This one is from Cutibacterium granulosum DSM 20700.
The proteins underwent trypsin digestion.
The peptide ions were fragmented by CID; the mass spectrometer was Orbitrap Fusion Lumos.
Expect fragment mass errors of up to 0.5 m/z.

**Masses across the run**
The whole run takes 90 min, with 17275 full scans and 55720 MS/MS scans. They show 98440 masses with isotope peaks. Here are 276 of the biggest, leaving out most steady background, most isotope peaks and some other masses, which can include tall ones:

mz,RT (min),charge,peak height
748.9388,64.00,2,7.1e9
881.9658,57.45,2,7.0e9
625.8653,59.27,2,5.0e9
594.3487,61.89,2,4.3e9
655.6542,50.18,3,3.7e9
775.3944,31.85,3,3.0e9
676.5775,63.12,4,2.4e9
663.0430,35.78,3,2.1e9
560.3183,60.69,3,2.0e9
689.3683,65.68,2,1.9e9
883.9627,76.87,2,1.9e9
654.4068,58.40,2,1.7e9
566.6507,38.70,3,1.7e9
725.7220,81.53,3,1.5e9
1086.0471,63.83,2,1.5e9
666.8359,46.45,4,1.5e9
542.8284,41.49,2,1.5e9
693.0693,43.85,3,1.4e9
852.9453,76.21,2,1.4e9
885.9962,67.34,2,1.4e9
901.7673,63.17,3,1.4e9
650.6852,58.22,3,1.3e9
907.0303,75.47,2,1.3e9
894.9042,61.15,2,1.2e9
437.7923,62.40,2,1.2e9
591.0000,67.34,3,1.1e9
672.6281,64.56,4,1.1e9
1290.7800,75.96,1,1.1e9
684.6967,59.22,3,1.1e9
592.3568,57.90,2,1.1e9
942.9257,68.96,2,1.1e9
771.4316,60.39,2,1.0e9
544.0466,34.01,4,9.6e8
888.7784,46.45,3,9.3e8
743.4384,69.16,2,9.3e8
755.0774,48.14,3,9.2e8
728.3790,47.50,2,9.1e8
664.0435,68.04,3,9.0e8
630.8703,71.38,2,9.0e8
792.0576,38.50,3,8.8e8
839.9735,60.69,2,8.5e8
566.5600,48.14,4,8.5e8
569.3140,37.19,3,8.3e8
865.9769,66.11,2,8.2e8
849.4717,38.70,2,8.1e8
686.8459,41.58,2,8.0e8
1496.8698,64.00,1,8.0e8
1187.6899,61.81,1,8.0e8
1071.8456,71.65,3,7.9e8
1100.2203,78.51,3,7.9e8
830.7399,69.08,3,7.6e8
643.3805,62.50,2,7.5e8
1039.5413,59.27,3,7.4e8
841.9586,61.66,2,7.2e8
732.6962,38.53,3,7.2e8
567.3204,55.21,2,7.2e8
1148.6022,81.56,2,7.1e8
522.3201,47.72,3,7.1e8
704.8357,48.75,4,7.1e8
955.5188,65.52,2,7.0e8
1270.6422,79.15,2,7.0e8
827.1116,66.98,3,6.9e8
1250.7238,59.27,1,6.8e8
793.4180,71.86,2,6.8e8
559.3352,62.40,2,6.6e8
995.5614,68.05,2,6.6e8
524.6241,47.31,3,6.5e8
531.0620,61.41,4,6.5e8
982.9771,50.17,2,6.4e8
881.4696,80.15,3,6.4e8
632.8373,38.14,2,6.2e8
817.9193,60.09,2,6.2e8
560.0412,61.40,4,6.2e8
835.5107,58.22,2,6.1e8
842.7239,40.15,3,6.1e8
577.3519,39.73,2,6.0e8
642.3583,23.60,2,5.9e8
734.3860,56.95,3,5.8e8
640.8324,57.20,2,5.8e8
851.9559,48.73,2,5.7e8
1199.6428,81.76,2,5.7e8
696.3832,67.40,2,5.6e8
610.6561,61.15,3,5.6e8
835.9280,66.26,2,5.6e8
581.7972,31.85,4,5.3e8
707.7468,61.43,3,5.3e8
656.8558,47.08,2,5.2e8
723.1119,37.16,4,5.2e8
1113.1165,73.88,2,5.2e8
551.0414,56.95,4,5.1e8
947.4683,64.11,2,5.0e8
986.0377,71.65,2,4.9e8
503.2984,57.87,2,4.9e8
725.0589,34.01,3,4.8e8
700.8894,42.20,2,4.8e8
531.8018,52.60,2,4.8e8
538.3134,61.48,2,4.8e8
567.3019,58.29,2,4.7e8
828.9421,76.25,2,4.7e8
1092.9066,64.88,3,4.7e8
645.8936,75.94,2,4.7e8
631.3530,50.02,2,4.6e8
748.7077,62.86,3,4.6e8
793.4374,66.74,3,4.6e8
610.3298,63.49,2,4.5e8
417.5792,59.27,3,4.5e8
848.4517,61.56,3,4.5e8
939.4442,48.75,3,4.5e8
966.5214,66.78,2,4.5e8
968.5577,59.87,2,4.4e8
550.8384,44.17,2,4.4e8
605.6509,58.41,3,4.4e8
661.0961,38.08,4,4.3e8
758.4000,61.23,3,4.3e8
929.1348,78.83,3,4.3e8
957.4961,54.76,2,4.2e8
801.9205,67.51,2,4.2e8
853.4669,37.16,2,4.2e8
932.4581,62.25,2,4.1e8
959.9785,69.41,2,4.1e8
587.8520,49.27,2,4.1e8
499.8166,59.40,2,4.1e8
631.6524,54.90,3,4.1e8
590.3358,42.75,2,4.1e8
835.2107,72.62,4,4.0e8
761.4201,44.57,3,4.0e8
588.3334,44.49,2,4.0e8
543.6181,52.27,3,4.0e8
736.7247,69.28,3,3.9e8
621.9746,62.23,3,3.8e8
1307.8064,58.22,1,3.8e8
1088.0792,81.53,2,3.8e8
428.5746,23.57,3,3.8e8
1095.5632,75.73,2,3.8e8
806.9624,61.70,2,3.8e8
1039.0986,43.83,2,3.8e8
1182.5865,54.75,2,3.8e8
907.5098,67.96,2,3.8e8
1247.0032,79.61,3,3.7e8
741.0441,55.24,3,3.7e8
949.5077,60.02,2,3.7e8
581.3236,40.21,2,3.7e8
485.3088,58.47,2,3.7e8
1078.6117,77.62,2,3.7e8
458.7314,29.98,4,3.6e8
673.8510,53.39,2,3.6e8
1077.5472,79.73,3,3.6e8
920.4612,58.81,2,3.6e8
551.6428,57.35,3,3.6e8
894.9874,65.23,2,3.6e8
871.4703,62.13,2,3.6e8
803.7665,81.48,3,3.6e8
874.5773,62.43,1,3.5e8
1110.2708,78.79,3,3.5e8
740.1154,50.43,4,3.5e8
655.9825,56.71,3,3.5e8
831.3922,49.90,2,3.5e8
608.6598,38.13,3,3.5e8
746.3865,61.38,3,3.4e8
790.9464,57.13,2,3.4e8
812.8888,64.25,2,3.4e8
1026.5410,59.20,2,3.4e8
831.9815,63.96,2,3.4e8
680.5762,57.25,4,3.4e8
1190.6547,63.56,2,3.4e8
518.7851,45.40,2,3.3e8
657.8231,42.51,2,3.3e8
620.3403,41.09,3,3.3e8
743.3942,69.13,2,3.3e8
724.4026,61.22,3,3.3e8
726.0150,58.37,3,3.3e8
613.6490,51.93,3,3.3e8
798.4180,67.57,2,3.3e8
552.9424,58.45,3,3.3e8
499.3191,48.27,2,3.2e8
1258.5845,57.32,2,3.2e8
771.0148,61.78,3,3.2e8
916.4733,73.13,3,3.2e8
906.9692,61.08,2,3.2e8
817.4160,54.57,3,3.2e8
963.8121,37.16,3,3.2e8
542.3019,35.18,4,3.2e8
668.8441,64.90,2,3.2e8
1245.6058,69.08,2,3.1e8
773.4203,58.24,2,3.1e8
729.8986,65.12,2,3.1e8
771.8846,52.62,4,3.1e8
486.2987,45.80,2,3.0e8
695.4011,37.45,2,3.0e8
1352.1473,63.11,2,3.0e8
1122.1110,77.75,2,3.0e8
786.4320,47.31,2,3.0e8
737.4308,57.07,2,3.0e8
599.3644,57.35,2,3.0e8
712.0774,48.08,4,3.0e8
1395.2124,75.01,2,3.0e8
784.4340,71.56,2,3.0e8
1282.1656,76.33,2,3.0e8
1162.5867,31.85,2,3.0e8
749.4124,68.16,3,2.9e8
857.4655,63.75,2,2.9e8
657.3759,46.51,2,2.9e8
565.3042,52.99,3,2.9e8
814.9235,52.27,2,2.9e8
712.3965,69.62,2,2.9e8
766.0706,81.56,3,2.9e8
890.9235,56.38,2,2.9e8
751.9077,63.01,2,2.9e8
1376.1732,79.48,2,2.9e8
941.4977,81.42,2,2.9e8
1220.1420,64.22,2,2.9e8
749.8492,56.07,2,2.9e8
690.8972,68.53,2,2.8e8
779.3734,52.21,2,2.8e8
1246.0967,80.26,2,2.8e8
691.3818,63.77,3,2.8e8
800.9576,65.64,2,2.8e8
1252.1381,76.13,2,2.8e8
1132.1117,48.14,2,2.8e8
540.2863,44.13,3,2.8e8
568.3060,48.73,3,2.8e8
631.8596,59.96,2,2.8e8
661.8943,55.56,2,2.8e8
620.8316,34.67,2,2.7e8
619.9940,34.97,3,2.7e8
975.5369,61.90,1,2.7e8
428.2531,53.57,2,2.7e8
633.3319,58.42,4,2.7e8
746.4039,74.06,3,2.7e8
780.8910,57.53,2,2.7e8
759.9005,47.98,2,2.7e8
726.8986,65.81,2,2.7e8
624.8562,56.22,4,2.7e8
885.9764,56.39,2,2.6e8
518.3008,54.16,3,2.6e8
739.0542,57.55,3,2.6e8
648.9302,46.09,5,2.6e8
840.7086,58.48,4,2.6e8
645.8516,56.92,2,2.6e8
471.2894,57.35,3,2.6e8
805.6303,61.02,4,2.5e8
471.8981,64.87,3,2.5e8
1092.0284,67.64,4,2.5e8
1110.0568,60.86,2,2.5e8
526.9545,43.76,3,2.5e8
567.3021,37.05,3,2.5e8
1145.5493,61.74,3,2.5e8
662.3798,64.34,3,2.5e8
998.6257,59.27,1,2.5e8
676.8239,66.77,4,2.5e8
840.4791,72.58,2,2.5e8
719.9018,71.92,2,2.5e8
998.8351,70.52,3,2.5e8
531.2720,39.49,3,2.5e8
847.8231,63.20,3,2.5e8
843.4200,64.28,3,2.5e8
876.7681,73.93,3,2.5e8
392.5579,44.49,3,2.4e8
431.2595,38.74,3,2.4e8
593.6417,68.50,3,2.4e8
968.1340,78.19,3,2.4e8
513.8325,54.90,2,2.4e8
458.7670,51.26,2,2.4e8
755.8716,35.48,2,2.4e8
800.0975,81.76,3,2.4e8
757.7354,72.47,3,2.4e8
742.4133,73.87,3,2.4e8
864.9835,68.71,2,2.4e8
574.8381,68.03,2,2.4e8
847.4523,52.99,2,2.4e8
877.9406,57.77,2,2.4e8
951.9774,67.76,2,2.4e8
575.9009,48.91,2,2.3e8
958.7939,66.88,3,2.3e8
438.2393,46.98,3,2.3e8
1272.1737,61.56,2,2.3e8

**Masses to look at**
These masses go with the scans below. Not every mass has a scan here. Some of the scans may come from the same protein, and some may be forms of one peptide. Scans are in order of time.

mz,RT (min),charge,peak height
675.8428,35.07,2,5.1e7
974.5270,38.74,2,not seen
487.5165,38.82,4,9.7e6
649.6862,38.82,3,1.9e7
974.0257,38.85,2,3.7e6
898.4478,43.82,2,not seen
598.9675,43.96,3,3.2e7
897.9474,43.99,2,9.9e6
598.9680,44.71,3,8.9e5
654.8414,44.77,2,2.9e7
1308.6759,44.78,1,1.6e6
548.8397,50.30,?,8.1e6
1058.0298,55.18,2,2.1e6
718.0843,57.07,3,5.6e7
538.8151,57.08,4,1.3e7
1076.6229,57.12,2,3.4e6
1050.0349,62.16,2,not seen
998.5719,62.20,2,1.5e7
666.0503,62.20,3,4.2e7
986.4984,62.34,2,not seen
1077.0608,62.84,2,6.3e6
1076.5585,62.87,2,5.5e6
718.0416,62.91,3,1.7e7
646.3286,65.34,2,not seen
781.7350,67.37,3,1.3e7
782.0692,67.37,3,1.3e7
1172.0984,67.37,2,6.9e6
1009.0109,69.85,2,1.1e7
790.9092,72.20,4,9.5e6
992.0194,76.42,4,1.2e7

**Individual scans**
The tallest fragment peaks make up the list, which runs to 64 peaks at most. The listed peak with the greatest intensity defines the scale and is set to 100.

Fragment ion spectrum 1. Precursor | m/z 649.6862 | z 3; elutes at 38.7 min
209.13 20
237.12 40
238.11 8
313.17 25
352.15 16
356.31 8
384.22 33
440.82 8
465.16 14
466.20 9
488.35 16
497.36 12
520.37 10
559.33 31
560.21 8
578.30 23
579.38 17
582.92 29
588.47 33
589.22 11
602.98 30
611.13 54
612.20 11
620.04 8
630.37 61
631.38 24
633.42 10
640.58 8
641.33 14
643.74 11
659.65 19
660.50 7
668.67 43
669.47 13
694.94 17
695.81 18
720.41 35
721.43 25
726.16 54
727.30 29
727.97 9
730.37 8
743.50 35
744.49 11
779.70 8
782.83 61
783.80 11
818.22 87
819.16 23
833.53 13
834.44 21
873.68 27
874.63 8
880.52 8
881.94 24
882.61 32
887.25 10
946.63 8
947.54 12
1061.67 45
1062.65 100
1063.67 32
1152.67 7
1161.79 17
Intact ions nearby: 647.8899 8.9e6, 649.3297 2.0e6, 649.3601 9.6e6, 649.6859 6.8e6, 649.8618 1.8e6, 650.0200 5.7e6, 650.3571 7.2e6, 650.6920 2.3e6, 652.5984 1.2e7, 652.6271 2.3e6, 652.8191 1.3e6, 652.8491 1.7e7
Putative IDs:
- ALQAIDDRPSHLAALAER | 99%
Protein: Porphobilinogen deaminase (hemC, U1FB91)
What each peak is: y4 = 488.35, y5 = 559.33, y6 = 630.37, y7 = 743.50, y8 = 880.52, y8++ = 440.82, y11++ = 611.13, y12++ = 668.67, y13++ = 726.16, y14++ = 782.83, y15++ = 818.22, y16++ = 881.94, y16+++ = 588.47, b3 = 313.17, b4 = 384.22, b5 = 497.36, b11++ = 602.98, b13++ = 694.94, b14++ = 730.37, b17++ = 887.25, b12++ or y12-H2O++ = 659.65, prec-H2O+++ = 643.74, y5 isotope = 560.21, y6 isotope = 631.38, y7 isotope = 744.49

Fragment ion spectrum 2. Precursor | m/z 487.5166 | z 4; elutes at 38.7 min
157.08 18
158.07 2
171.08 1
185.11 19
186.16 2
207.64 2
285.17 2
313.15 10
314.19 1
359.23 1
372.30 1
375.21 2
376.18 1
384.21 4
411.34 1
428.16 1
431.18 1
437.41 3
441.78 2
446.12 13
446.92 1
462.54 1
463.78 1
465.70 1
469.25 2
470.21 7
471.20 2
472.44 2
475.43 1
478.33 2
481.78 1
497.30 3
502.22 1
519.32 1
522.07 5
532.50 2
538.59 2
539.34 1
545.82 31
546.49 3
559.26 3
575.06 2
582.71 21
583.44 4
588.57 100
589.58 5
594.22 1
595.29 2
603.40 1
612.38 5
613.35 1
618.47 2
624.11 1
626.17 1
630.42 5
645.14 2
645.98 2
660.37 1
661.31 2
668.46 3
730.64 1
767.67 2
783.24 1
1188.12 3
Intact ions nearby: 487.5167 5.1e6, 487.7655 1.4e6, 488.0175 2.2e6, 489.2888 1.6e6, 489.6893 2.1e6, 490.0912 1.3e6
The same neutral mass as scan 1, in a different charge state and at about the same time. The peaks in common include that scan's b3, b4, b5, y5, y6, y12++ and y16+++.
Putative IDs:
- ALQAIDDRPSHLAALAER | 99%
Protein: Porphobilinogen deaminase (hemC, U1FB91)
What each peak is: y3 = 375.21, y5 = 559.26, y6 = 630.42, y12++ = 668.46, y12+++ = 446.12, y14+++ = 522.07, y15+++ = 545.82, y16+++ = 588.57, b2 = 185.11, b3 = 313.15, b4 = 384.21, b5 = 497.30, y4-H2O = 470.21, a2 or y1-H2O = 157.08, y16-NH3+++ or y16-H2O+++ = 582.71, y4-H2O isotope = 471.20

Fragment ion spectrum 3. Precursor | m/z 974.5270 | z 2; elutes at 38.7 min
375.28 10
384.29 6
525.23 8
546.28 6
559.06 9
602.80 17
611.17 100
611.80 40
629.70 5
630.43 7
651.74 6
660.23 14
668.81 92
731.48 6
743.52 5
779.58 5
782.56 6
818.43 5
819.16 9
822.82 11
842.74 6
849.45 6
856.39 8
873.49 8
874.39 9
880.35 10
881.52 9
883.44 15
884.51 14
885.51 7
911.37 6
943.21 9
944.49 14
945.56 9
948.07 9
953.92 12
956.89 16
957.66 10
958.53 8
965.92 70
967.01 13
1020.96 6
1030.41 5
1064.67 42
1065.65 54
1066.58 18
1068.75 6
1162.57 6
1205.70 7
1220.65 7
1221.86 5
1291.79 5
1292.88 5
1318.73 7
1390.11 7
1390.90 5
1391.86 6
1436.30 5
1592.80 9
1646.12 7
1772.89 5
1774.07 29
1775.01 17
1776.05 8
Putative IDs:
- ALQAIDDRPSHLAALAER isolated at M+1 | 95%
Protein: Porphobilinogen deaminase (hemC, U1FB91)
What each peak is: y3 = 375.28, y5 = 559.06, y6 = 630.43, y7 = 743.52, y8 = 880.35, y10 = 1064.67, y11 = 1220.65, y11++ = 611.17, y12++ = 668.81, y14++ = 782.56, b4 = 384.29, b8 = 883.44, b11++ = 602.80, b16++ = 822.82, b17 = 1772.89, y12-NH3 = 1318.73, prec-NH3++ = 965.92

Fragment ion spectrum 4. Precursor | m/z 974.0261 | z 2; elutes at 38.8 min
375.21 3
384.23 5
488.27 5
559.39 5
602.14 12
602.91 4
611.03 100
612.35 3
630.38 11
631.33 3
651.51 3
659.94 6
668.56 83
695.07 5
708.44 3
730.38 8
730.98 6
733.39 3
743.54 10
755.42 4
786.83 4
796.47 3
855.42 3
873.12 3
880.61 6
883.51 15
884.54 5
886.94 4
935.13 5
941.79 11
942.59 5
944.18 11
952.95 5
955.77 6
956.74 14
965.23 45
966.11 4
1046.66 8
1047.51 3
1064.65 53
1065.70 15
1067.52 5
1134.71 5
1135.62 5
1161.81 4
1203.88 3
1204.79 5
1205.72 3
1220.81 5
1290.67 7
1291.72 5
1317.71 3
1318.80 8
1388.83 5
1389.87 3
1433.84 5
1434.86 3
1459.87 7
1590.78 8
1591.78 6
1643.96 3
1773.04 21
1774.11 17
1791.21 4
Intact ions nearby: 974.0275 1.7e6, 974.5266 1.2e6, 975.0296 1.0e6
Same neutral mass as scan 2, in a different charge state and at about the same time. The peaks in common include that scan's b4, y3, y5, y6 and y12++.
Putative IDs:
- ALQAIDDRPSHLAALAER | 99%
Protein: Porphobilinogen deaminase (hemC, U1FB91)
What each peak is: y3 = 375.21, y4 = 488.27, y5 = 559.39, y6 = 630.38, y7 = 743.54, y8 = 880.61, y10 = 1064.65, y11 = 1220.81, y11++ = 611.03, y12++ = 668.56, b4 = 384.23, b8 = 883.51, b10 = 1067.52, b11 = 1204.79, b13 = 1388.83, b14 = 1459.87, b16 = 1643.96, b17 = 1773.04, y10-H2O = 1046.66, y11-H2O++ = 602.14, y12-NH3 = 1318.80, y13-NH3 = 1433.84, prec-H2O++ = 965.23, y6 isotope = 631.33, b8 isotope = 884.54, y10-H2O isotope = 1047.51, y10 isotope = 1065.70, b11 isotope = 1205.72, b13 isotope = 1389.87, y13-NH3 isotope = 1434.86, b17 isotope = 1774.11

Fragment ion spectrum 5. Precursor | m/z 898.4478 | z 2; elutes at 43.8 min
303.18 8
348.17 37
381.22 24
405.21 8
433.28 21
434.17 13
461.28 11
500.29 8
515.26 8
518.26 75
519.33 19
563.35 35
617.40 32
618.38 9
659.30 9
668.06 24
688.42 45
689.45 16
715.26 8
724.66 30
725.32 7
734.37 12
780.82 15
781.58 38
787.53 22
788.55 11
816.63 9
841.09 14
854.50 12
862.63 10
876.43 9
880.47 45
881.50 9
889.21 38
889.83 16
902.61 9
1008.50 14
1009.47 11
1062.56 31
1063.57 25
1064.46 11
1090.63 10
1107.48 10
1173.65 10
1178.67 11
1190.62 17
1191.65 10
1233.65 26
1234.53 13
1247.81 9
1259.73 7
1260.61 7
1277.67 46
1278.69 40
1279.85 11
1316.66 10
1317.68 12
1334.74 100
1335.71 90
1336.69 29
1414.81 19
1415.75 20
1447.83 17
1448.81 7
Putative IDs:
- YALIGSQC[Carbamidomethyl]DVAVHSFK isolated at M+1 | 99%
Protein: Porphobilinogen deaminase (hemC, U1FB91)
What each peak is: y3 = 381.22, y5 = 617.40, y6 = 688.42, y7 = 787.53, y8 = 902.61, y9 = 1062.56, y10 = 1190.62, y11 = 1277.67, y12 = 1334.74, y12++ = 668.06, y13 = 1447.83, y13++ = 724.66, y15++ = 816.63, b3 = 348.17, b4 = 461.28, b9 = 1008.50, b10 = 1107.48, b11 = 1178.67, b13 = 1414.81, y12-H2O = 1316.66, y12-NH3 = 1317.68, b8-NH3 = 876.43, b10-NH3 = 1090.63, a4 = 433.28, b5-H2O or y4-H2O = 500.29, y4 or b5 = 518.26, prec-H2O++ = 889.21, y5 isotope = 618.38, y6 isotope = 689.45, y7 isotope = 788.55, b9 isotope = 1009.47, y9 isotope = 1063.57, y10 isotope = 1191.65, y11 isotope = 1278.69, y12 isotope = 1335.71, b13 isotope = 1415.75, y13 isotope = 1448.81

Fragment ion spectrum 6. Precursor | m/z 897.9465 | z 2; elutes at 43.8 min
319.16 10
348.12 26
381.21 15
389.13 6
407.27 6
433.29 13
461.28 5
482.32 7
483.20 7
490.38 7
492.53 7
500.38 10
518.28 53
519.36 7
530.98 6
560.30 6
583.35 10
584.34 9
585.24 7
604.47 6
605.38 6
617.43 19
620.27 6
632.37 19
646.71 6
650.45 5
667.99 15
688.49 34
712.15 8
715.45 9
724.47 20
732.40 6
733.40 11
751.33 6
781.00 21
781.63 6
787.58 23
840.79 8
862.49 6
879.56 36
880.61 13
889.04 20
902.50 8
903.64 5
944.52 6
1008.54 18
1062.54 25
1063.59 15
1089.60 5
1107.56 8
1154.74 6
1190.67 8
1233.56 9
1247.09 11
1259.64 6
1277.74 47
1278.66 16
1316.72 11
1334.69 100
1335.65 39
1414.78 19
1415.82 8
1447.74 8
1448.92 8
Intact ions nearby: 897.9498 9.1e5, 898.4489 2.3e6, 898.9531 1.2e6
Putative IDs:
- YALIGSQC[Carbamidomethyl]DVAVHSFK | 99%
Protein: Porphobilinogen deaminase (hemC, U1FB91)
What each peak is: y3 = 381.21, y5 = 617.43, y6 = 688.49, y7 = 787.58, y8 = 902.50, y9 = 1062.54, y10 = 1190.67, y11 = 1277.74, y12 = 1334.69, y12++ = 667.99, y13 = 1447.74, y13++ = 724.47, y14++ = 781.00, b3 = 348.12, b4 = 461.28, b6 = 605.38, b7 = 733.40, b9 = 1008.54, b10 = 1107.56, b13 = 1414.78, y12-H2O = 1316.72, b7-H2O = 715.45, b10-H2O = 1089.60, a4 = 433.29, a5 = 490.38, b5-H2O or y4-H2O = 500.38, y4 or b5 = 518.28, prec-H2O++ = 889.04, y8 isotope = 903.64, y9 isotope = 1063.59, y11 isotope = 1278.66, y12 isotope = 1335.65, b13 isotope = 1415.82, y13 isotope = 1448.92

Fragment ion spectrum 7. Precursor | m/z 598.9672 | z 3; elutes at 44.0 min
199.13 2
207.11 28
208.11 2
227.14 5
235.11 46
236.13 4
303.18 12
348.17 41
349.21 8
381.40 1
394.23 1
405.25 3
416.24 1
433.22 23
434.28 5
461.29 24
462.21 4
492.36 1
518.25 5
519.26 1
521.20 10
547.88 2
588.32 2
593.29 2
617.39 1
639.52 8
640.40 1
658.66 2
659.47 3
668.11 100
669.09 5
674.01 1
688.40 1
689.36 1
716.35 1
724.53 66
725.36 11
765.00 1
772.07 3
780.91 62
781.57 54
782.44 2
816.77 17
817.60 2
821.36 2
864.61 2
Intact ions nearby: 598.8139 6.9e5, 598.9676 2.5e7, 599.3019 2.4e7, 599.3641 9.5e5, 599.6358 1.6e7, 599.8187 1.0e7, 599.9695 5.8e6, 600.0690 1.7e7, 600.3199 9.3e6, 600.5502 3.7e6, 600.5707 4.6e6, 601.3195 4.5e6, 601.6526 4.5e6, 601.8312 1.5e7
The same neutral mass as scan 6, in a different charge state and at about the same time. Shared peaks include scan 6's b3, b4, y12++, y13++ and y14++.
Putative IDs:
- YALIGSQC[Carbamidomethyl]DVAVHSFK | 99%
Protein: Porphobilinogen deaminase (hemC, U1FB91)
What each peak is: y12++ = 668.11, y13++ = 724.53, y14++ = 780.91, y14+++ = 521.20, y15++ = 816.77, b2 = 235.11, b3 = 348.17, b4 = 461.29, b6++ = 303.18, y14-H2O++ = 772.07, a2 = 207.11, a4 = 433.22, y11++ or b12++ = 639.52, prec-H2O+++ = 593.29, b4 isotope = 462.21

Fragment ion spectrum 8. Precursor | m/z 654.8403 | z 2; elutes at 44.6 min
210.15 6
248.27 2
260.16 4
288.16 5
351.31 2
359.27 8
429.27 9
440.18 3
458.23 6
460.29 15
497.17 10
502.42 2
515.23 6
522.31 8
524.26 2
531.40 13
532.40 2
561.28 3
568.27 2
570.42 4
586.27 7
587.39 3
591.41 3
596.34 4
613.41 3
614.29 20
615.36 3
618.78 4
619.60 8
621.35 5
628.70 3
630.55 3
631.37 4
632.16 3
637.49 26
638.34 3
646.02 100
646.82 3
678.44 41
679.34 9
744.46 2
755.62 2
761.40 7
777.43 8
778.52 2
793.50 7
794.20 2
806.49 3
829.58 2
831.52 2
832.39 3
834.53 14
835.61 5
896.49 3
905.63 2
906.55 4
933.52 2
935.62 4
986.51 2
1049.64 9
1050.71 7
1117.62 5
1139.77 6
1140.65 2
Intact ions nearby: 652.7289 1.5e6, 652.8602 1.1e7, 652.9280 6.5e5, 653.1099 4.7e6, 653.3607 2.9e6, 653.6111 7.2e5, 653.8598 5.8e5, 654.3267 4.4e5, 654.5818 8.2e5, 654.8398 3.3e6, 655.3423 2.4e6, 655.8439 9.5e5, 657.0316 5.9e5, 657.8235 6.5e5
Putative IDs:
- QMGGTGVFATAIR | 99%
Protein: Porphobilinogen deaminase (hemC, U1FB91)
What each peak is: y2 = 288.16, y3 = 359.27, y4 = 460.29, y5 = 531.40, y6 = 678.44, y7 = 777.43, y8 = 834.53, y9 = 935.62, y10++ = 497.17, y11 = 1049.64, b2 = 260.16, b7 = 631.37, b5-NH3 = 458.23, b6-NH3 = 515.23, b7-H2O = 613.41, b7-NH3 = 614.29, b8-NH3 = 761.40, b9-NH3 = 832.39, b10-NH3 = 933.52, b12-NH3 = 1117.62, prec-H2O++ = 646.02, b7-NH3 isotope = 615.36, y6 isotope = 679.34, y8 isotope = 835.61, y11 isotope = 1050.71

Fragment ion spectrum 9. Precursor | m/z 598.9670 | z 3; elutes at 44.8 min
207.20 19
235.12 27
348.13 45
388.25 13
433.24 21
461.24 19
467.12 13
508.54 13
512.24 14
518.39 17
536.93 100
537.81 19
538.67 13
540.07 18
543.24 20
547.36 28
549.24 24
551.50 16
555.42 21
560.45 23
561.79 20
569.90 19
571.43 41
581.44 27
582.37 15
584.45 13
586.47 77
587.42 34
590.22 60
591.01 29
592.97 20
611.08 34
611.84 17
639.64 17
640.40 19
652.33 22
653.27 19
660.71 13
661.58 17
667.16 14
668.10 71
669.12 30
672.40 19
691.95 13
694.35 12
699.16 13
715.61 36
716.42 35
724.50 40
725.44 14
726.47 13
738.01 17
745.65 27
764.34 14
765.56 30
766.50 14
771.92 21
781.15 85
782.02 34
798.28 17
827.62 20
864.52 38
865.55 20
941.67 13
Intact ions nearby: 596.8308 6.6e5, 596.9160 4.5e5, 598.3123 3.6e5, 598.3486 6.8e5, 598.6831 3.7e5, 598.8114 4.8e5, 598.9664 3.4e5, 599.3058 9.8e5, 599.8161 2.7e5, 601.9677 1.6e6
Same precursor as scan 7. The peaks in common include that scan's b2, b3, b4, y12++, y13++ and y14++.
Putative IDs:
- YALIGSQC[Carbamidomethyl]DVAVHSFK | 90%
Protein: Porphobilinogen deaminase (hemC, U1FB91)
What each peak is: y12++ = 668.10, y13++ = 724.50, y14++ = 781.15, b2 = 235.12, b3 = 348.13, b4 = 461.24, b11++ = 590.22, a2 = 207.20, b5 or y4 = 518.39, y11++ or b12++ = 639.64

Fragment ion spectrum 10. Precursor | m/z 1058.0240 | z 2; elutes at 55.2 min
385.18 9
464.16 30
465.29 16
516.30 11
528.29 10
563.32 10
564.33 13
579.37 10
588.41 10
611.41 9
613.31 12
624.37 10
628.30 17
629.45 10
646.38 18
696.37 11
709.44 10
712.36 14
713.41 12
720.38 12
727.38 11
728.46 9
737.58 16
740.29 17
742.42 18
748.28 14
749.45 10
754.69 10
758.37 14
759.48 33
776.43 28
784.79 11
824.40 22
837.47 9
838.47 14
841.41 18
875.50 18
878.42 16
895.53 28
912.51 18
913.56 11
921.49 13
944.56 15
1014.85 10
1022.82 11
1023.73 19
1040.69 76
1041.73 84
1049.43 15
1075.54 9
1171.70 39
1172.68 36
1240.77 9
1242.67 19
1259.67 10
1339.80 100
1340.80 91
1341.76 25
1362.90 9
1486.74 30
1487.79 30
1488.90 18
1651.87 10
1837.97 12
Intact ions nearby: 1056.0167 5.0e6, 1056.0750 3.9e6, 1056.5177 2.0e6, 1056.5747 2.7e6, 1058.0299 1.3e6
Putative IDs:
- LSTDVLM[Oxidation]PAPAQGALAVEC[Carbamidomethyl]R | 90%
Protein: Porphobilinogen deaminase (hemC, U1FB91)
What each peak is: y3 = 464.16, y4 = 563.32, y8 = 875.50, y11 = 1171.70, y12 = 1242.67, y13 = 1339.80, y14 = 1486.74, b5 = 516.30, b7 = 776.43, b9 = 944.56, b10 = 1041.73, b12 = 1240.77, b17 = 1651.87, b6-H2O = 611.41, b7-H2O = 758.37, y11 isotope = 1172.68, y13 isotope = 1340.80, y14 isotope = 1487.79

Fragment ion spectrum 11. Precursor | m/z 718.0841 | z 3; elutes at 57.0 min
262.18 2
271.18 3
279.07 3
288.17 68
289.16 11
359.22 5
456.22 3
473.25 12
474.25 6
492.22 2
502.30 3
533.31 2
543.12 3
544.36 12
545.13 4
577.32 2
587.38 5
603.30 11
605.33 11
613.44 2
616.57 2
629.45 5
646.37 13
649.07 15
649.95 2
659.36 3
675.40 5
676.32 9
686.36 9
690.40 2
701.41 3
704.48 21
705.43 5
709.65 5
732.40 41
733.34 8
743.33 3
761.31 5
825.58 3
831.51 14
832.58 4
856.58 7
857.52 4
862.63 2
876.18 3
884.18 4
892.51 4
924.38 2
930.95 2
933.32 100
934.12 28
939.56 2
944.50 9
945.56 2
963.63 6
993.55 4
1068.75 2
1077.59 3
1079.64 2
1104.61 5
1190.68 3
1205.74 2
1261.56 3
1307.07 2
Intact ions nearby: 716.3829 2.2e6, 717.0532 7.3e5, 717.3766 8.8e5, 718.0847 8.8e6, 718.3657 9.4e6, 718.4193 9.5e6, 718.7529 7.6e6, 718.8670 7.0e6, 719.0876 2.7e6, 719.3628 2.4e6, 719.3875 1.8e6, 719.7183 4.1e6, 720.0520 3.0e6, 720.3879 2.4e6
Putative IDs:
- RFAQLLAQRPDLQIVDIR | 90%
Protein: Porphobilinogen deaminase (hemC, U1FB91)
What each peak is: y2 = 288.17, y4 = 502.30, y6 = 743.33, y7 = 856.58, y9 = 1068.75, y14++ = 825.58, b9++ = 543.12, b11++ = 649.07, b16++ = 933.32, y2-NH3 = 271.18, y7 isotope = 857.52

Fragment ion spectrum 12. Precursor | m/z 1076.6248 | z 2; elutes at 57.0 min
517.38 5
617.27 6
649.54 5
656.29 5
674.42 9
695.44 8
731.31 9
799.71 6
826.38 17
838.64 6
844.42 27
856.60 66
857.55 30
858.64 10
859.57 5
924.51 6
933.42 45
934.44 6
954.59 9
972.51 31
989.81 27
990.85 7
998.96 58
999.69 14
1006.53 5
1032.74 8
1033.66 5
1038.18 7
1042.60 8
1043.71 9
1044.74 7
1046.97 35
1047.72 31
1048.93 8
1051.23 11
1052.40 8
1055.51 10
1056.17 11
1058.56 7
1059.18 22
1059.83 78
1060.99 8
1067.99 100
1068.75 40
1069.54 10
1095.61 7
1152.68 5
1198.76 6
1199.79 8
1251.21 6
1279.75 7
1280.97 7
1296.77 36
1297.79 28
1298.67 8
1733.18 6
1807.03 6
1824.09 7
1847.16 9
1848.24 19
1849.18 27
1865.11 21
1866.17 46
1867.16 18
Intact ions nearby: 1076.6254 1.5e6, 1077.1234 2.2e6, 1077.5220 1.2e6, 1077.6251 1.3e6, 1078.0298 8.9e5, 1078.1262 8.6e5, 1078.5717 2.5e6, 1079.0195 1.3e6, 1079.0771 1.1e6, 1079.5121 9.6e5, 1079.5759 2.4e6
Putative IDs:
- RFAQLLAQRPDLQIVDIR | 90%
Protein: Porphobilinogen deaminase (hemC, U1FB91)
What each peak is: y7 = 856.60, y16 = 1849.18, y17++ = 998.96, b11 = 1296.77, b16 = 1865.11, b16++ = 933.42, y7-H2O = 838.64, y8-NH3 = 954.59, b11-NH3 = 1279.75, b15-NH3 = 1733.18, b16-H2O = 1847.16, b17++ or y17-H2O++ = 989.81, prec-H2O++ = 1067.99, y7 isotope = 857.55, b11 isotope = 1297.79

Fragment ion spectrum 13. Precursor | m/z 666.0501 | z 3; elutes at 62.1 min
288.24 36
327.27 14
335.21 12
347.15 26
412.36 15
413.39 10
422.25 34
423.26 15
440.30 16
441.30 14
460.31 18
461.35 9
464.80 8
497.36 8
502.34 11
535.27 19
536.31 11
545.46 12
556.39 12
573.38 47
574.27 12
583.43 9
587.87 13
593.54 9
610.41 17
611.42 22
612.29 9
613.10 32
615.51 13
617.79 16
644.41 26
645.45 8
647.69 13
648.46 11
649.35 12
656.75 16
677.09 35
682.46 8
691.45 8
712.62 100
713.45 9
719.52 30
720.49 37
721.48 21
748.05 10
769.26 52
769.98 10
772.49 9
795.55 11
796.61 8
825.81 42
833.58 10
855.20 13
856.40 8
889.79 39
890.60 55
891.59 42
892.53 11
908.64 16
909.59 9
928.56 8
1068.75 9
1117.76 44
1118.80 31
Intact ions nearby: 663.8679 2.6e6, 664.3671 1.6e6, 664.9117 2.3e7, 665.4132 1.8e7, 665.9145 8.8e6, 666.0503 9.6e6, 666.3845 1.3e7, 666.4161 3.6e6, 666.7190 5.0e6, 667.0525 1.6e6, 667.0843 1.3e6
Against scan 11, this peptide measures about 156.10 Da lighter. Shared peaks include that scan's y2, y4, y9 and y14++. Shifted by that mass, divided by the ion's charge: that scan's b9++ to 464.80 (b8++ here), b16++ to 855.20 (b15++ here).
Putative IDs:
- FAQLLAQRPDLQIVDIR | 99%
Protein: Porphobilinogen deaminase (hemC, U1FB91)
What each peak is: y2 = 288.24, y4 = 502.34, y5 = 615.51, y9 = 1068.75, y10++ = 613.10, y11++ = 677.09, y12++ = 712.62, y13++ = 769.26, y14++ = 825.81, y15++ = 889.79, b3 = 347.15, b4 = 460.31, b5 = 573.38, b6 = 644.41, b7 = 772.49, b8 = 928.56, b8++ = 464.80, b12++ = 691.45, b13++ = 748.05, b15++ = 855.20, b5-NH3 = 556.39, b12-H2O++ = 682.46, b5 isotope = 574.27, b6 isotope = 645.45

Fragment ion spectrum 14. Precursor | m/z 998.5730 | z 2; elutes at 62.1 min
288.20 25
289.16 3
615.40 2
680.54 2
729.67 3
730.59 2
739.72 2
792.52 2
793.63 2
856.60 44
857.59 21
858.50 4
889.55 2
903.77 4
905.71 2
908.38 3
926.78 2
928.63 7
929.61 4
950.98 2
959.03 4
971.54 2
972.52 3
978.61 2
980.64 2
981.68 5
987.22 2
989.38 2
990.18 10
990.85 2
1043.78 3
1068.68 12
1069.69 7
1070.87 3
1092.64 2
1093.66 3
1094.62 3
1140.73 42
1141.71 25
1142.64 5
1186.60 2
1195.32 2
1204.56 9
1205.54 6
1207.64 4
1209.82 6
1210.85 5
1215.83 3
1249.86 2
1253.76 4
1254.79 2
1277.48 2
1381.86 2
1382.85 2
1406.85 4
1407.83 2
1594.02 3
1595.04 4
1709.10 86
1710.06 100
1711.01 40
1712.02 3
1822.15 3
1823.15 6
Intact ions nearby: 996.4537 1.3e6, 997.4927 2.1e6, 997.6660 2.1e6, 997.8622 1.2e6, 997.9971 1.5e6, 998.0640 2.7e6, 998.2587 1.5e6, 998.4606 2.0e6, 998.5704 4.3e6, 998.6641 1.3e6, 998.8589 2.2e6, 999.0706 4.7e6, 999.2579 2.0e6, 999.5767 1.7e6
The same neutral mass as scan 13, at another charge and at about the same time. Recurring here: that scan's b8, y2, y5, y9 and y15++.
Putative IDs:
- FAQLLAQRPDLQIVDIR | 99%
Protein: Porphobilinogen deaminase (hemC, U1FB91)
What each peak is: y2 = 288.20, y5 = 615.40, y7 = 856.60, y8 = 971.54, y9 = 1068.68, y15++ = 889.55, b8 = 928.63, b10 = 1140.73, b11 = 1253.76, b12 = 1381.86, b14 = 1594.02, b15 = 1709.10, b16 = 1822.15, y12-NH3 = 1406.85, y7 isotope = 857.59, b8 isotope = 929.61, y9 isotope = 1069.69, b10 isotope = 1141.71, b11 isotope = 1254.79, b12 isotope = 1382.85, y12-NH3 isotope = 1407.83, b15 isotope = 1710.06

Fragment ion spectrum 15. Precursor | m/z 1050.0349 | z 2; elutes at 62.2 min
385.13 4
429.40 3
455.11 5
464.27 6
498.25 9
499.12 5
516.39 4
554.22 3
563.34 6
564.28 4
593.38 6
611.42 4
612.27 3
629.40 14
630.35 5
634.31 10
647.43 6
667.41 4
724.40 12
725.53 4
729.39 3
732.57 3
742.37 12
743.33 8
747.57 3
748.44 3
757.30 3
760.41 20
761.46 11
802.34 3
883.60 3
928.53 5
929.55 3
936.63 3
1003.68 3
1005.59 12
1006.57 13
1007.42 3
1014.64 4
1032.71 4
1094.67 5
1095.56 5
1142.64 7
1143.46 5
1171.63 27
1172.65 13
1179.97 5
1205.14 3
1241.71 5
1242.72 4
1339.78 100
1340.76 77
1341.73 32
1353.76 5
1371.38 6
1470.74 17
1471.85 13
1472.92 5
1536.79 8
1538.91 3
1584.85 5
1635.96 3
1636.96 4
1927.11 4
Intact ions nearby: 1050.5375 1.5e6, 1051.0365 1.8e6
Relative to scan 10, the neutral mass is about 15.98 Da lighter. Shared peaks include scan 10's b5, y3, y4, y11 and y13. Moved by the same mass: that scan's b7 to 760.41, b9 to 928.53, b17 to 1635.96, y14 to 1470.74.
Putative IDs:
- LSTDVLMPAPAQGALAVEC[Carbamidomethyl]R | 99%
Protein: Porphobilinogen deaminase (hemC, U1FB91)
What each peak is: y3 = 464.27, y4 = 563.34, y5 = 634.31, y9 = 1003.68, y11 = 1171.63, y13 = 1339.78, y14 = 1470.74, b5 = 516.39, b6 = 629.40, b7 = 760.41, b9 = 928.53, b16 = 1536.79, b17 = 1635.96, y6-H2O = 729.39, b5-H2O = 498.25, b6-H2O = 611.42, b7-H2O = 742.37, a7 = 732.57, b6 isotope = 630.35, b7 isotope = 761.46, b9 isotope = 929.55, y11 isotope = 1172.65, y13 isotope = 1340.76, y14 isotope = 1471.85

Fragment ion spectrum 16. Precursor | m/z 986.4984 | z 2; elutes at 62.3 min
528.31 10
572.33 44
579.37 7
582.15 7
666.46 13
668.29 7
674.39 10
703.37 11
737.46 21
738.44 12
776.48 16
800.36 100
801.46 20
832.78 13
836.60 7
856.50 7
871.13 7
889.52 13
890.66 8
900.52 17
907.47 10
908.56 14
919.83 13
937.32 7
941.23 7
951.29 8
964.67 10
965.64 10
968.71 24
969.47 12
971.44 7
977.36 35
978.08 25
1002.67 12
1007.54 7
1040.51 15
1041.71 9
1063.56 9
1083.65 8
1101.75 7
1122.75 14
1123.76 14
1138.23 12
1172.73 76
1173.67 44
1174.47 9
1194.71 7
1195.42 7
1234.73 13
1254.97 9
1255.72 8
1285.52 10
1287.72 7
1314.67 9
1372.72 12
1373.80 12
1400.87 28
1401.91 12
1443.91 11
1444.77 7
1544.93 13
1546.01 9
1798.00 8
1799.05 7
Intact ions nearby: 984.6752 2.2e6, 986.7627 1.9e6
Putative IDs:
- GGGREDLDAVILAC[Carbamidomethyl]AGLER | 99%
Protein: Porphobilinogen deaminase (hemC, U1FB91)
What each peak is: y7 = 776.48, y8 = 889.52, y9 = 1002.67, y10 = 1101.75, y11 = 1172.73, y12 = 1287.72, y13 = 1400.87, b6 = 572.33, b8 = 800.36, b18 = 1798.00, y5-NH3 = 528.31, b7-NH3 = 668.29, prec-H2O++ = 977.36, b8 isotope = 801.46, y8 isotope = 890.66, y11 isotope = 1173.67, y13 isotope = 1401.91, b18 isotope = 1799.05

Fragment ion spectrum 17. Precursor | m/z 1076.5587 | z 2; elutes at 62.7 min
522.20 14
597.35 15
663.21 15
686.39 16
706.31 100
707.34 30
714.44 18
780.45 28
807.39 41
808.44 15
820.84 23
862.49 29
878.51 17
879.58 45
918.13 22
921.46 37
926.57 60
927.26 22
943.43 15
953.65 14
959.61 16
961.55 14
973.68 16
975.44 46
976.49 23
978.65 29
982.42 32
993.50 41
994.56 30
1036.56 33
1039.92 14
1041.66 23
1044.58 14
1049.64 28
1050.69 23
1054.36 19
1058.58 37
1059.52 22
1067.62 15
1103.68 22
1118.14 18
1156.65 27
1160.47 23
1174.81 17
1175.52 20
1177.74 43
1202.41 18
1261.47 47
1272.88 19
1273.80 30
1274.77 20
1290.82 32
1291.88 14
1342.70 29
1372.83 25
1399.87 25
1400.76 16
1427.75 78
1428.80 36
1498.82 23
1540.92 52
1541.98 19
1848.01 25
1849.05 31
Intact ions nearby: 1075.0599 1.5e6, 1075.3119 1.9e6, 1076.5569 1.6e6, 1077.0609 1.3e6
Putative IDs:
- TAQPDVLHLQAVVC[Carbamidomethyl]SLDGTK | 99%
Protein: Porphobilinogen deaminase (hemC, U1FB91)
What each peak is: y7 = 780.45, y8 = 879.58, y9 = 978.65, y10 = 1049.64, y11 = 1177.74, y12 = 1290.82, y13 = 1427.75, y13++ = 714.44, y14 = 1540.92, y15++ = 820.84, y17++ = 926.57, b8 = 862.49, b9 = 975.44, b10 = 1103.68, b11 = 1174.81, b12 = 1273.80, b13 = 1372.83, b17 = 1848.01, y9-NH3 = 961.55, b11-H2O = 1156.65, prec-H2O++ = 1067.62, b9 isotope = 976.49, y10 isotope = 1050.69, b12 isotope = 1274.77, y12 isotope = 1291.88, y13 isotope = 1428.80, y14 isotope = 1541.98, b17 isotope = 1849.05

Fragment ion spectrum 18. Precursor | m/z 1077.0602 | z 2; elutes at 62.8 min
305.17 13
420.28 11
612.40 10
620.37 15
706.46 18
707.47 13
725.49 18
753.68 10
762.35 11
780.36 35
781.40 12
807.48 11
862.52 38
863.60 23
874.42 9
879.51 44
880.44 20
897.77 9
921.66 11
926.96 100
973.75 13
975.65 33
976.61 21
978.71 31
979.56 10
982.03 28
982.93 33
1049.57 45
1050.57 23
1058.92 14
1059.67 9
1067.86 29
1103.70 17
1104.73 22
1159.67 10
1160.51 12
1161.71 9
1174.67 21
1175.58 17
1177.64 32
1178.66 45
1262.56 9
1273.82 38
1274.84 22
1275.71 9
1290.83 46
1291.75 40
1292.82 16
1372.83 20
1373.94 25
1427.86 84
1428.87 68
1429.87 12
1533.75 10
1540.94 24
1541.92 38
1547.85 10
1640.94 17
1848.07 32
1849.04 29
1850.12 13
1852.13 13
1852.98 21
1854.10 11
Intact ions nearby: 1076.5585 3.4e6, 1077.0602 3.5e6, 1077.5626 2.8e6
Putative IDs:
- TAQPDVLHLQAVVC[Carbamidomethyl]SLDGTK isolated at M+1 | 70%
- TAQPDVLHLQ[Deamidated]AVVC[Carbamidomethyl]SLDGTK | 30%
Deamidation and a 13C precursor both add about 1 Da.
Protein: Porphobilinogen deaminase (hemC, U1FB91)
What each peak is under the best match: y3 = 305.17, y4 = 420.28, y6 = 620.37, y7 = 780.36, y8 = 879.51, y9 = 978.71, y10 = 1049.57, y11 = 1177.64, y12 = 1290.83, y13 = 1427.86, y14 = 1540.94, y17 = 1852.13, y17++ = 926.96, b6 = 612.40, b7 = 725.49, b8 = 862.52, b9 = 975.65, b10 = 1103.70, b11 = 1174.67, b12 = 1273.82, b13 = 1372.83, b17 = 1848.07, y11-H2O = 1159.67, prec-H2O++ = 1067.86, y7 isotope = 781.40, b8 isotope = 863.60, y8 isotope = 880.44, b9 isotope = 976.61, y9 isotope = 979.56, y10 isotope = 1050.57, b11 isotope = 1175.58, b12 isotope = 1274.84, y12 isotope = 1291.75, y13 isotope = 1428.87, b17 isotope = 1849.04

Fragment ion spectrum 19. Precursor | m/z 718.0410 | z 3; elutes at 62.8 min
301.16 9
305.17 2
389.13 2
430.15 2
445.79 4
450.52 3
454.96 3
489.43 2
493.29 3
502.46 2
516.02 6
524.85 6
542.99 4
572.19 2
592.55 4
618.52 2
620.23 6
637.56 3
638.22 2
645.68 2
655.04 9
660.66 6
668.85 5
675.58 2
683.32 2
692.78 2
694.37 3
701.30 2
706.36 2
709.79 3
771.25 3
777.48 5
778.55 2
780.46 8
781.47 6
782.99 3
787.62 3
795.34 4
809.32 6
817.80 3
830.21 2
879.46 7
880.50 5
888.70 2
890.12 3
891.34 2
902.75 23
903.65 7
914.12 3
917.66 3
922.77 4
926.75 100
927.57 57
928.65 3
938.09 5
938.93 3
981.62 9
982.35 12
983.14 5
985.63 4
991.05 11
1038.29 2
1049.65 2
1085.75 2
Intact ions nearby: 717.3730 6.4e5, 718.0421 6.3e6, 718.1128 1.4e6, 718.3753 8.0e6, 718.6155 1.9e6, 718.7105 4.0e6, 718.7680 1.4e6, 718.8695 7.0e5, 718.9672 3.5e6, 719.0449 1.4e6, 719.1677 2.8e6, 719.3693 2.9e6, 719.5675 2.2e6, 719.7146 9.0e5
The same neutral mass as scan 17, at another charge and at about the same time. Recurring here: that scan's y7, y8, y10 and y17++.
Putative IDs:
- TAQPDVLHLQAVVC[Carbamidomethyl]SLDGTK | 90%
Protein: Porphobilinogen deaminase (hemC, U1FB91)
What each peak is: y3 = 305.17, y6 = 620.23, y7 = 780.46, y8 = 879.46, y10 = 1049.65, y17++ = 926.75, b3 = 301.16, y18-H2O++ = 981.62, y18-NH3++ = 982.35, y18-H2O+++ or y18-NH3+++ = 655.04, y8 isotope = 880.50

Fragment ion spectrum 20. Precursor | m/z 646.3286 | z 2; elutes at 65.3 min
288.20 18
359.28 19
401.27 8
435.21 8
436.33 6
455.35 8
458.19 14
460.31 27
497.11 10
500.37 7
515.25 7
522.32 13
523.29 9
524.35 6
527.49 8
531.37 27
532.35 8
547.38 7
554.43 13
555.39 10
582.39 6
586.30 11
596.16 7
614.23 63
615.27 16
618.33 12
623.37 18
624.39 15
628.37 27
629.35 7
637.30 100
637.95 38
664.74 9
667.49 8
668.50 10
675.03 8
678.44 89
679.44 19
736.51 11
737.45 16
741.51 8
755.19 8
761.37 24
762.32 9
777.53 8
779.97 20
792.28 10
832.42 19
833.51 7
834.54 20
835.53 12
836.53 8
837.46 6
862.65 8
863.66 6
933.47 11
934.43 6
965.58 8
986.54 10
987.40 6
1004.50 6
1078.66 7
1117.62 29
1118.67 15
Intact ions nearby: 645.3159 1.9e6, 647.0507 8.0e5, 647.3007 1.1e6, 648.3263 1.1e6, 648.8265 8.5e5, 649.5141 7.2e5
Against scan 8, the neutral mass is about 17.02 Da lighter. The peaks in common include scan 8's y2, y3, y4, y5, y6, y7 and y8. Shifted by that mass: scan 8's b7 to 614.23.
Putative IDs:
- [Gln->pyro-Glu]-QMGGTGVFATAIR | 99%
Protein: Porphobilinogen deaminase (hemC, U1FB91)
What each peak is: y2 = 288.20, y3 = 359.28, y4 = 460.31, y5 = 531.37, y6 = 678.44, y7 = 777.53, y8 = 834.54, b5 = 458.19, b6 = 515.25, b7 = 614.23, b8 = 761.37, b9 = 832.42, b10 = 933.47, b11 = 1004.50, b12 = 1117.62, b11-H2O = 986.54, a7 = 586.30, y10++ or b6-H2O = 497.11, prec-H2O++ = 637.30, y5 isotope = 532.35, b7 isotope = 615.27, y6 isotope = 679.44, b8 isotope = 762.32, b9 isotope = 833.51, y8 isotope = 835.53, b10 isotope = 934.43, b12 isotope = 1118.67

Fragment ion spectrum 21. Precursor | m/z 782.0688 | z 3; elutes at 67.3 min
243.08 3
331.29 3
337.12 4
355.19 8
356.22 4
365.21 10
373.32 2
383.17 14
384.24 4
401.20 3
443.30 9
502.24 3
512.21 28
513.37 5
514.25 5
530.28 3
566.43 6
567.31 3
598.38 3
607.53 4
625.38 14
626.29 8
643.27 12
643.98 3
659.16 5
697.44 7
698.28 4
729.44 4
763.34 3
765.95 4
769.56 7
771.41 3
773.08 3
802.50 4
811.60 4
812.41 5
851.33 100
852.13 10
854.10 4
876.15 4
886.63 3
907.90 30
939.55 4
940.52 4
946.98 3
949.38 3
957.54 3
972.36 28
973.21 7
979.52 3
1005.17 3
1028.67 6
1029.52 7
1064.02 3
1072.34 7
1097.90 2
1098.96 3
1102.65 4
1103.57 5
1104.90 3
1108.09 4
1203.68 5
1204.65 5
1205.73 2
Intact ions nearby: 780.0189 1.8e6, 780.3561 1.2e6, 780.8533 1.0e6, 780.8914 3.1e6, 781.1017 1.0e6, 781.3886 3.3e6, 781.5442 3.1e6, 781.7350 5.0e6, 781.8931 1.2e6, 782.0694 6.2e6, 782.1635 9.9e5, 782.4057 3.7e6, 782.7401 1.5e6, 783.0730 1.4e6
Putative IDs:
- EASIELPPLTEHFAAAYGIGEK isolated at M+1 | 90%
Protein: Porphobilinogen deaminase (hemC, U1FB91)
What each peak is: y13++ = 697.44, y15++ = 802.50, y16++ = 851.33, y17++ = 907.90, y18++ = 972.36, y19++ = 1028.67, b4 = 401.20, b5 = 530.28, b6 = 643.27, b4-H2O = 383.17, b5-H2O = 512.21, b6-H2O = 625.38, b4-H2O isotope = 384.24, b5-H2O isotope = 513.37

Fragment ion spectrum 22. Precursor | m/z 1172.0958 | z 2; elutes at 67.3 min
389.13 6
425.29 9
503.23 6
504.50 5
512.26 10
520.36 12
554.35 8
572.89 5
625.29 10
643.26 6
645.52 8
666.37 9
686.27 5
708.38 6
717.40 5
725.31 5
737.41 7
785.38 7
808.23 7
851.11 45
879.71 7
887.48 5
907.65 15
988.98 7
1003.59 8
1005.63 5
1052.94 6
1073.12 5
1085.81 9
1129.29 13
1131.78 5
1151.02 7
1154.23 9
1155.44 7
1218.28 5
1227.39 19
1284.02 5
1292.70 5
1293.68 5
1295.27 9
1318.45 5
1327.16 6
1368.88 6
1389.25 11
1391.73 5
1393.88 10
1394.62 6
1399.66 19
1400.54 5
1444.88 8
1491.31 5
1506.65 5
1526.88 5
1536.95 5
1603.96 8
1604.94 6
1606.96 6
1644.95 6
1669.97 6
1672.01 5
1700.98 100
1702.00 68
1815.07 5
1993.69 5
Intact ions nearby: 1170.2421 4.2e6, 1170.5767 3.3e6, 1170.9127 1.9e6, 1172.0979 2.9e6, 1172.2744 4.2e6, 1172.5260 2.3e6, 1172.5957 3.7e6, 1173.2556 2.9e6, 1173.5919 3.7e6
Putative IDs:
- EASIELPPLTEHFAAAYGIGEK | 99%
Protein: Porphobilinogen deaminase (hemC, U1FB91)
What each peak is: y5 = 503.23, y6 = 666.37, y7 = 737.41, y9 = 879.71, y12 = 1292.70, y13 = 1393.88, y15 = 1603.96, y16 = 1700.98, y16++ = 851.11, y17++ = 907.65, b6 = 643.26, b15 = 1606.96, b5-H2O = 512.26, b6-H2O = 625.29, y12 isotope = 1293.68, y15 isotope = 1604.94, y16 isotope = 1702.00

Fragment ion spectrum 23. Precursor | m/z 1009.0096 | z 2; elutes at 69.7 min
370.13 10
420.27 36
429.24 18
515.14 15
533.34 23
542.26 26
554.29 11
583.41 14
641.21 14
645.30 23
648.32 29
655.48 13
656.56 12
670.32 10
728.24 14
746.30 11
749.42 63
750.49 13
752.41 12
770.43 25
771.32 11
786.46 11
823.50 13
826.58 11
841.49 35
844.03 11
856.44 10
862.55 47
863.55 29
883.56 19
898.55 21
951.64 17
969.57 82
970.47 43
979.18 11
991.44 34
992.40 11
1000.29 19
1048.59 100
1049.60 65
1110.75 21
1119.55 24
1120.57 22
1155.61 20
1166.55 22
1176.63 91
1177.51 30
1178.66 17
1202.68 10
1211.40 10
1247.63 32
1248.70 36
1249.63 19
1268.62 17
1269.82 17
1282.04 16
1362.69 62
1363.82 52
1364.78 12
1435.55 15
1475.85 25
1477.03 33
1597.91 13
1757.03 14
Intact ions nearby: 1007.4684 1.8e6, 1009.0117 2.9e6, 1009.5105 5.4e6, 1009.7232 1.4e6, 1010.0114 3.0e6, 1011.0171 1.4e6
Putative IDs:
- LAEDLLDAGAGEITDLSASR | 99%
Protein: Porphobilinogen deaminase (hemC, U1FB91)
What each peak is: y4 = 420.27, y5 = 533.34, y6 = 648.32, y7 = 749.42, y8 = 862.55, y9 = 991.44, y10 = 1048.59, y11 = 1119.55, y12 = 1176.63, y13 = 1247.63, y14 = 1362.69, y15 = 1475.85, b4 = 429.24, b5 = 542.26, b6 = 655.48, b7 = 770.43, b8 = 841.49, b9 = 898.55, b10 = 969.57, b12 = 1155.61, b13 = 1268.62, b16 = 1597.91, b7-H2O = 752.41, b8-H2O = 823.50, prec-H2O++ = 1000.29, y7 isotope = 750.49, b7 isotope = 771.32, y8 isotope = 863.55, b10 isotope = 970.47, y9 isotope = 992.40, y10 isotope = 1049.60, y12 isotope = 1177.51, y14 isotope = 1363.82

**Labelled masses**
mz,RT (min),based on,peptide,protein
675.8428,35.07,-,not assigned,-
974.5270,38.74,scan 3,ALQAIDDRPSHLAALAER isolated at M+1,hemC
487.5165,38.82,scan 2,ALQAIDDRPSHLAALAER,hemC
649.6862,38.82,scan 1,ALQAIDDRPSHLAALAER,hemC
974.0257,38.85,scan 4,ALQAIDDRPSHLAALAER,hemC
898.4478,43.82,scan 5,YALIGSQC[Carbamidomethyl]DVAVHSFK isolated at M+1,hemC
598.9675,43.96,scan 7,YALIGSQC[Carbamidomethyl]DVAVHSFK,hemC
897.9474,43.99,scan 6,YALIGSQC[Carbamidomethyl]DVAVHSFK,hemC
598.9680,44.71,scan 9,YALIGSQC[Carbamidomethyl]DVAVHSFK,hemC
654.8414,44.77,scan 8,QMGGTGVFATAIR,hemC
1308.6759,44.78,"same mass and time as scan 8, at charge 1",QMGGTGVFATAIR,hemC
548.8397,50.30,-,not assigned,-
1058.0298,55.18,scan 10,LSTDVLM[Oxidation]PAPAQGALAVEC[Carbamidomethyl]R,hemC
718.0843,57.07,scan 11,RFAQLLAQRPDLQIVDIR,hemC
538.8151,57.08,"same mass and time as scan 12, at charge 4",RFAQLLAQRPDLQIVDIR,hemC
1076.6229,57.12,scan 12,RFAQLLAQRPDLQIVDIR,hemC
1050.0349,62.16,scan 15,LSTDVLMPAPAQGALAVEC[Carbamidomethyl]R,hemC
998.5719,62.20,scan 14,FAQLLAQRPDLQIVDIR,hemC
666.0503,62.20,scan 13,FAQLLAQRPDLQIVDIR,hemC
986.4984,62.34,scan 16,GGGREDLDAVILAC[Carbamidomethyl]AGLER,hemC
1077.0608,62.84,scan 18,TAQPDVLHLQAVVC[Carbamidomethyl]SLDGTK isolated at M+1 (uncertain),hemC
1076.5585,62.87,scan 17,TAQPDVLHLQAVVC[Carbamidomethyl]SLDGTK,hemC
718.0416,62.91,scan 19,TAQPDVLHLQAVVC[Carbamidomethyl]SLDGTK,hemC
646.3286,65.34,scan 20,[Gln->pyro-Glu]-QMGGTGVFATAIR,hemC
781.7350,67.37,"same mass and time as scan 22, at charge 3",EASIELPPLTEHFAAAYGIGEK,hemC
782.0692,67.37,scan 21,EASIELPPLTEHFAAAYGIGEK isolated at M+1,hemC
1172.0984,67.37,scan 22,EASIELPPLTEHFAAAYGIGEK,hemC
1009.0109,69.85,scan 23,LAEDLLDAGAGEITDLSASR,hemC
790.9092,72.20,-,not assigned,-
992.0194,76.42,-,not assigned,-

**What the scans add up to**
- Scans 1, 2, 3, 4, 5, 6, 7, 8, 9, 10, 11, 12, 13, 14, 15, 16, 17, 18, 19, 20, 21, 22 and 23: 10 peptides of Porphobilinogen deaminase (hemC, U1FB91). These scans cover residues 50-78, 127-144, 163-181, 192-211, 223-240, 268-287 and 292-333 of its 370 residues.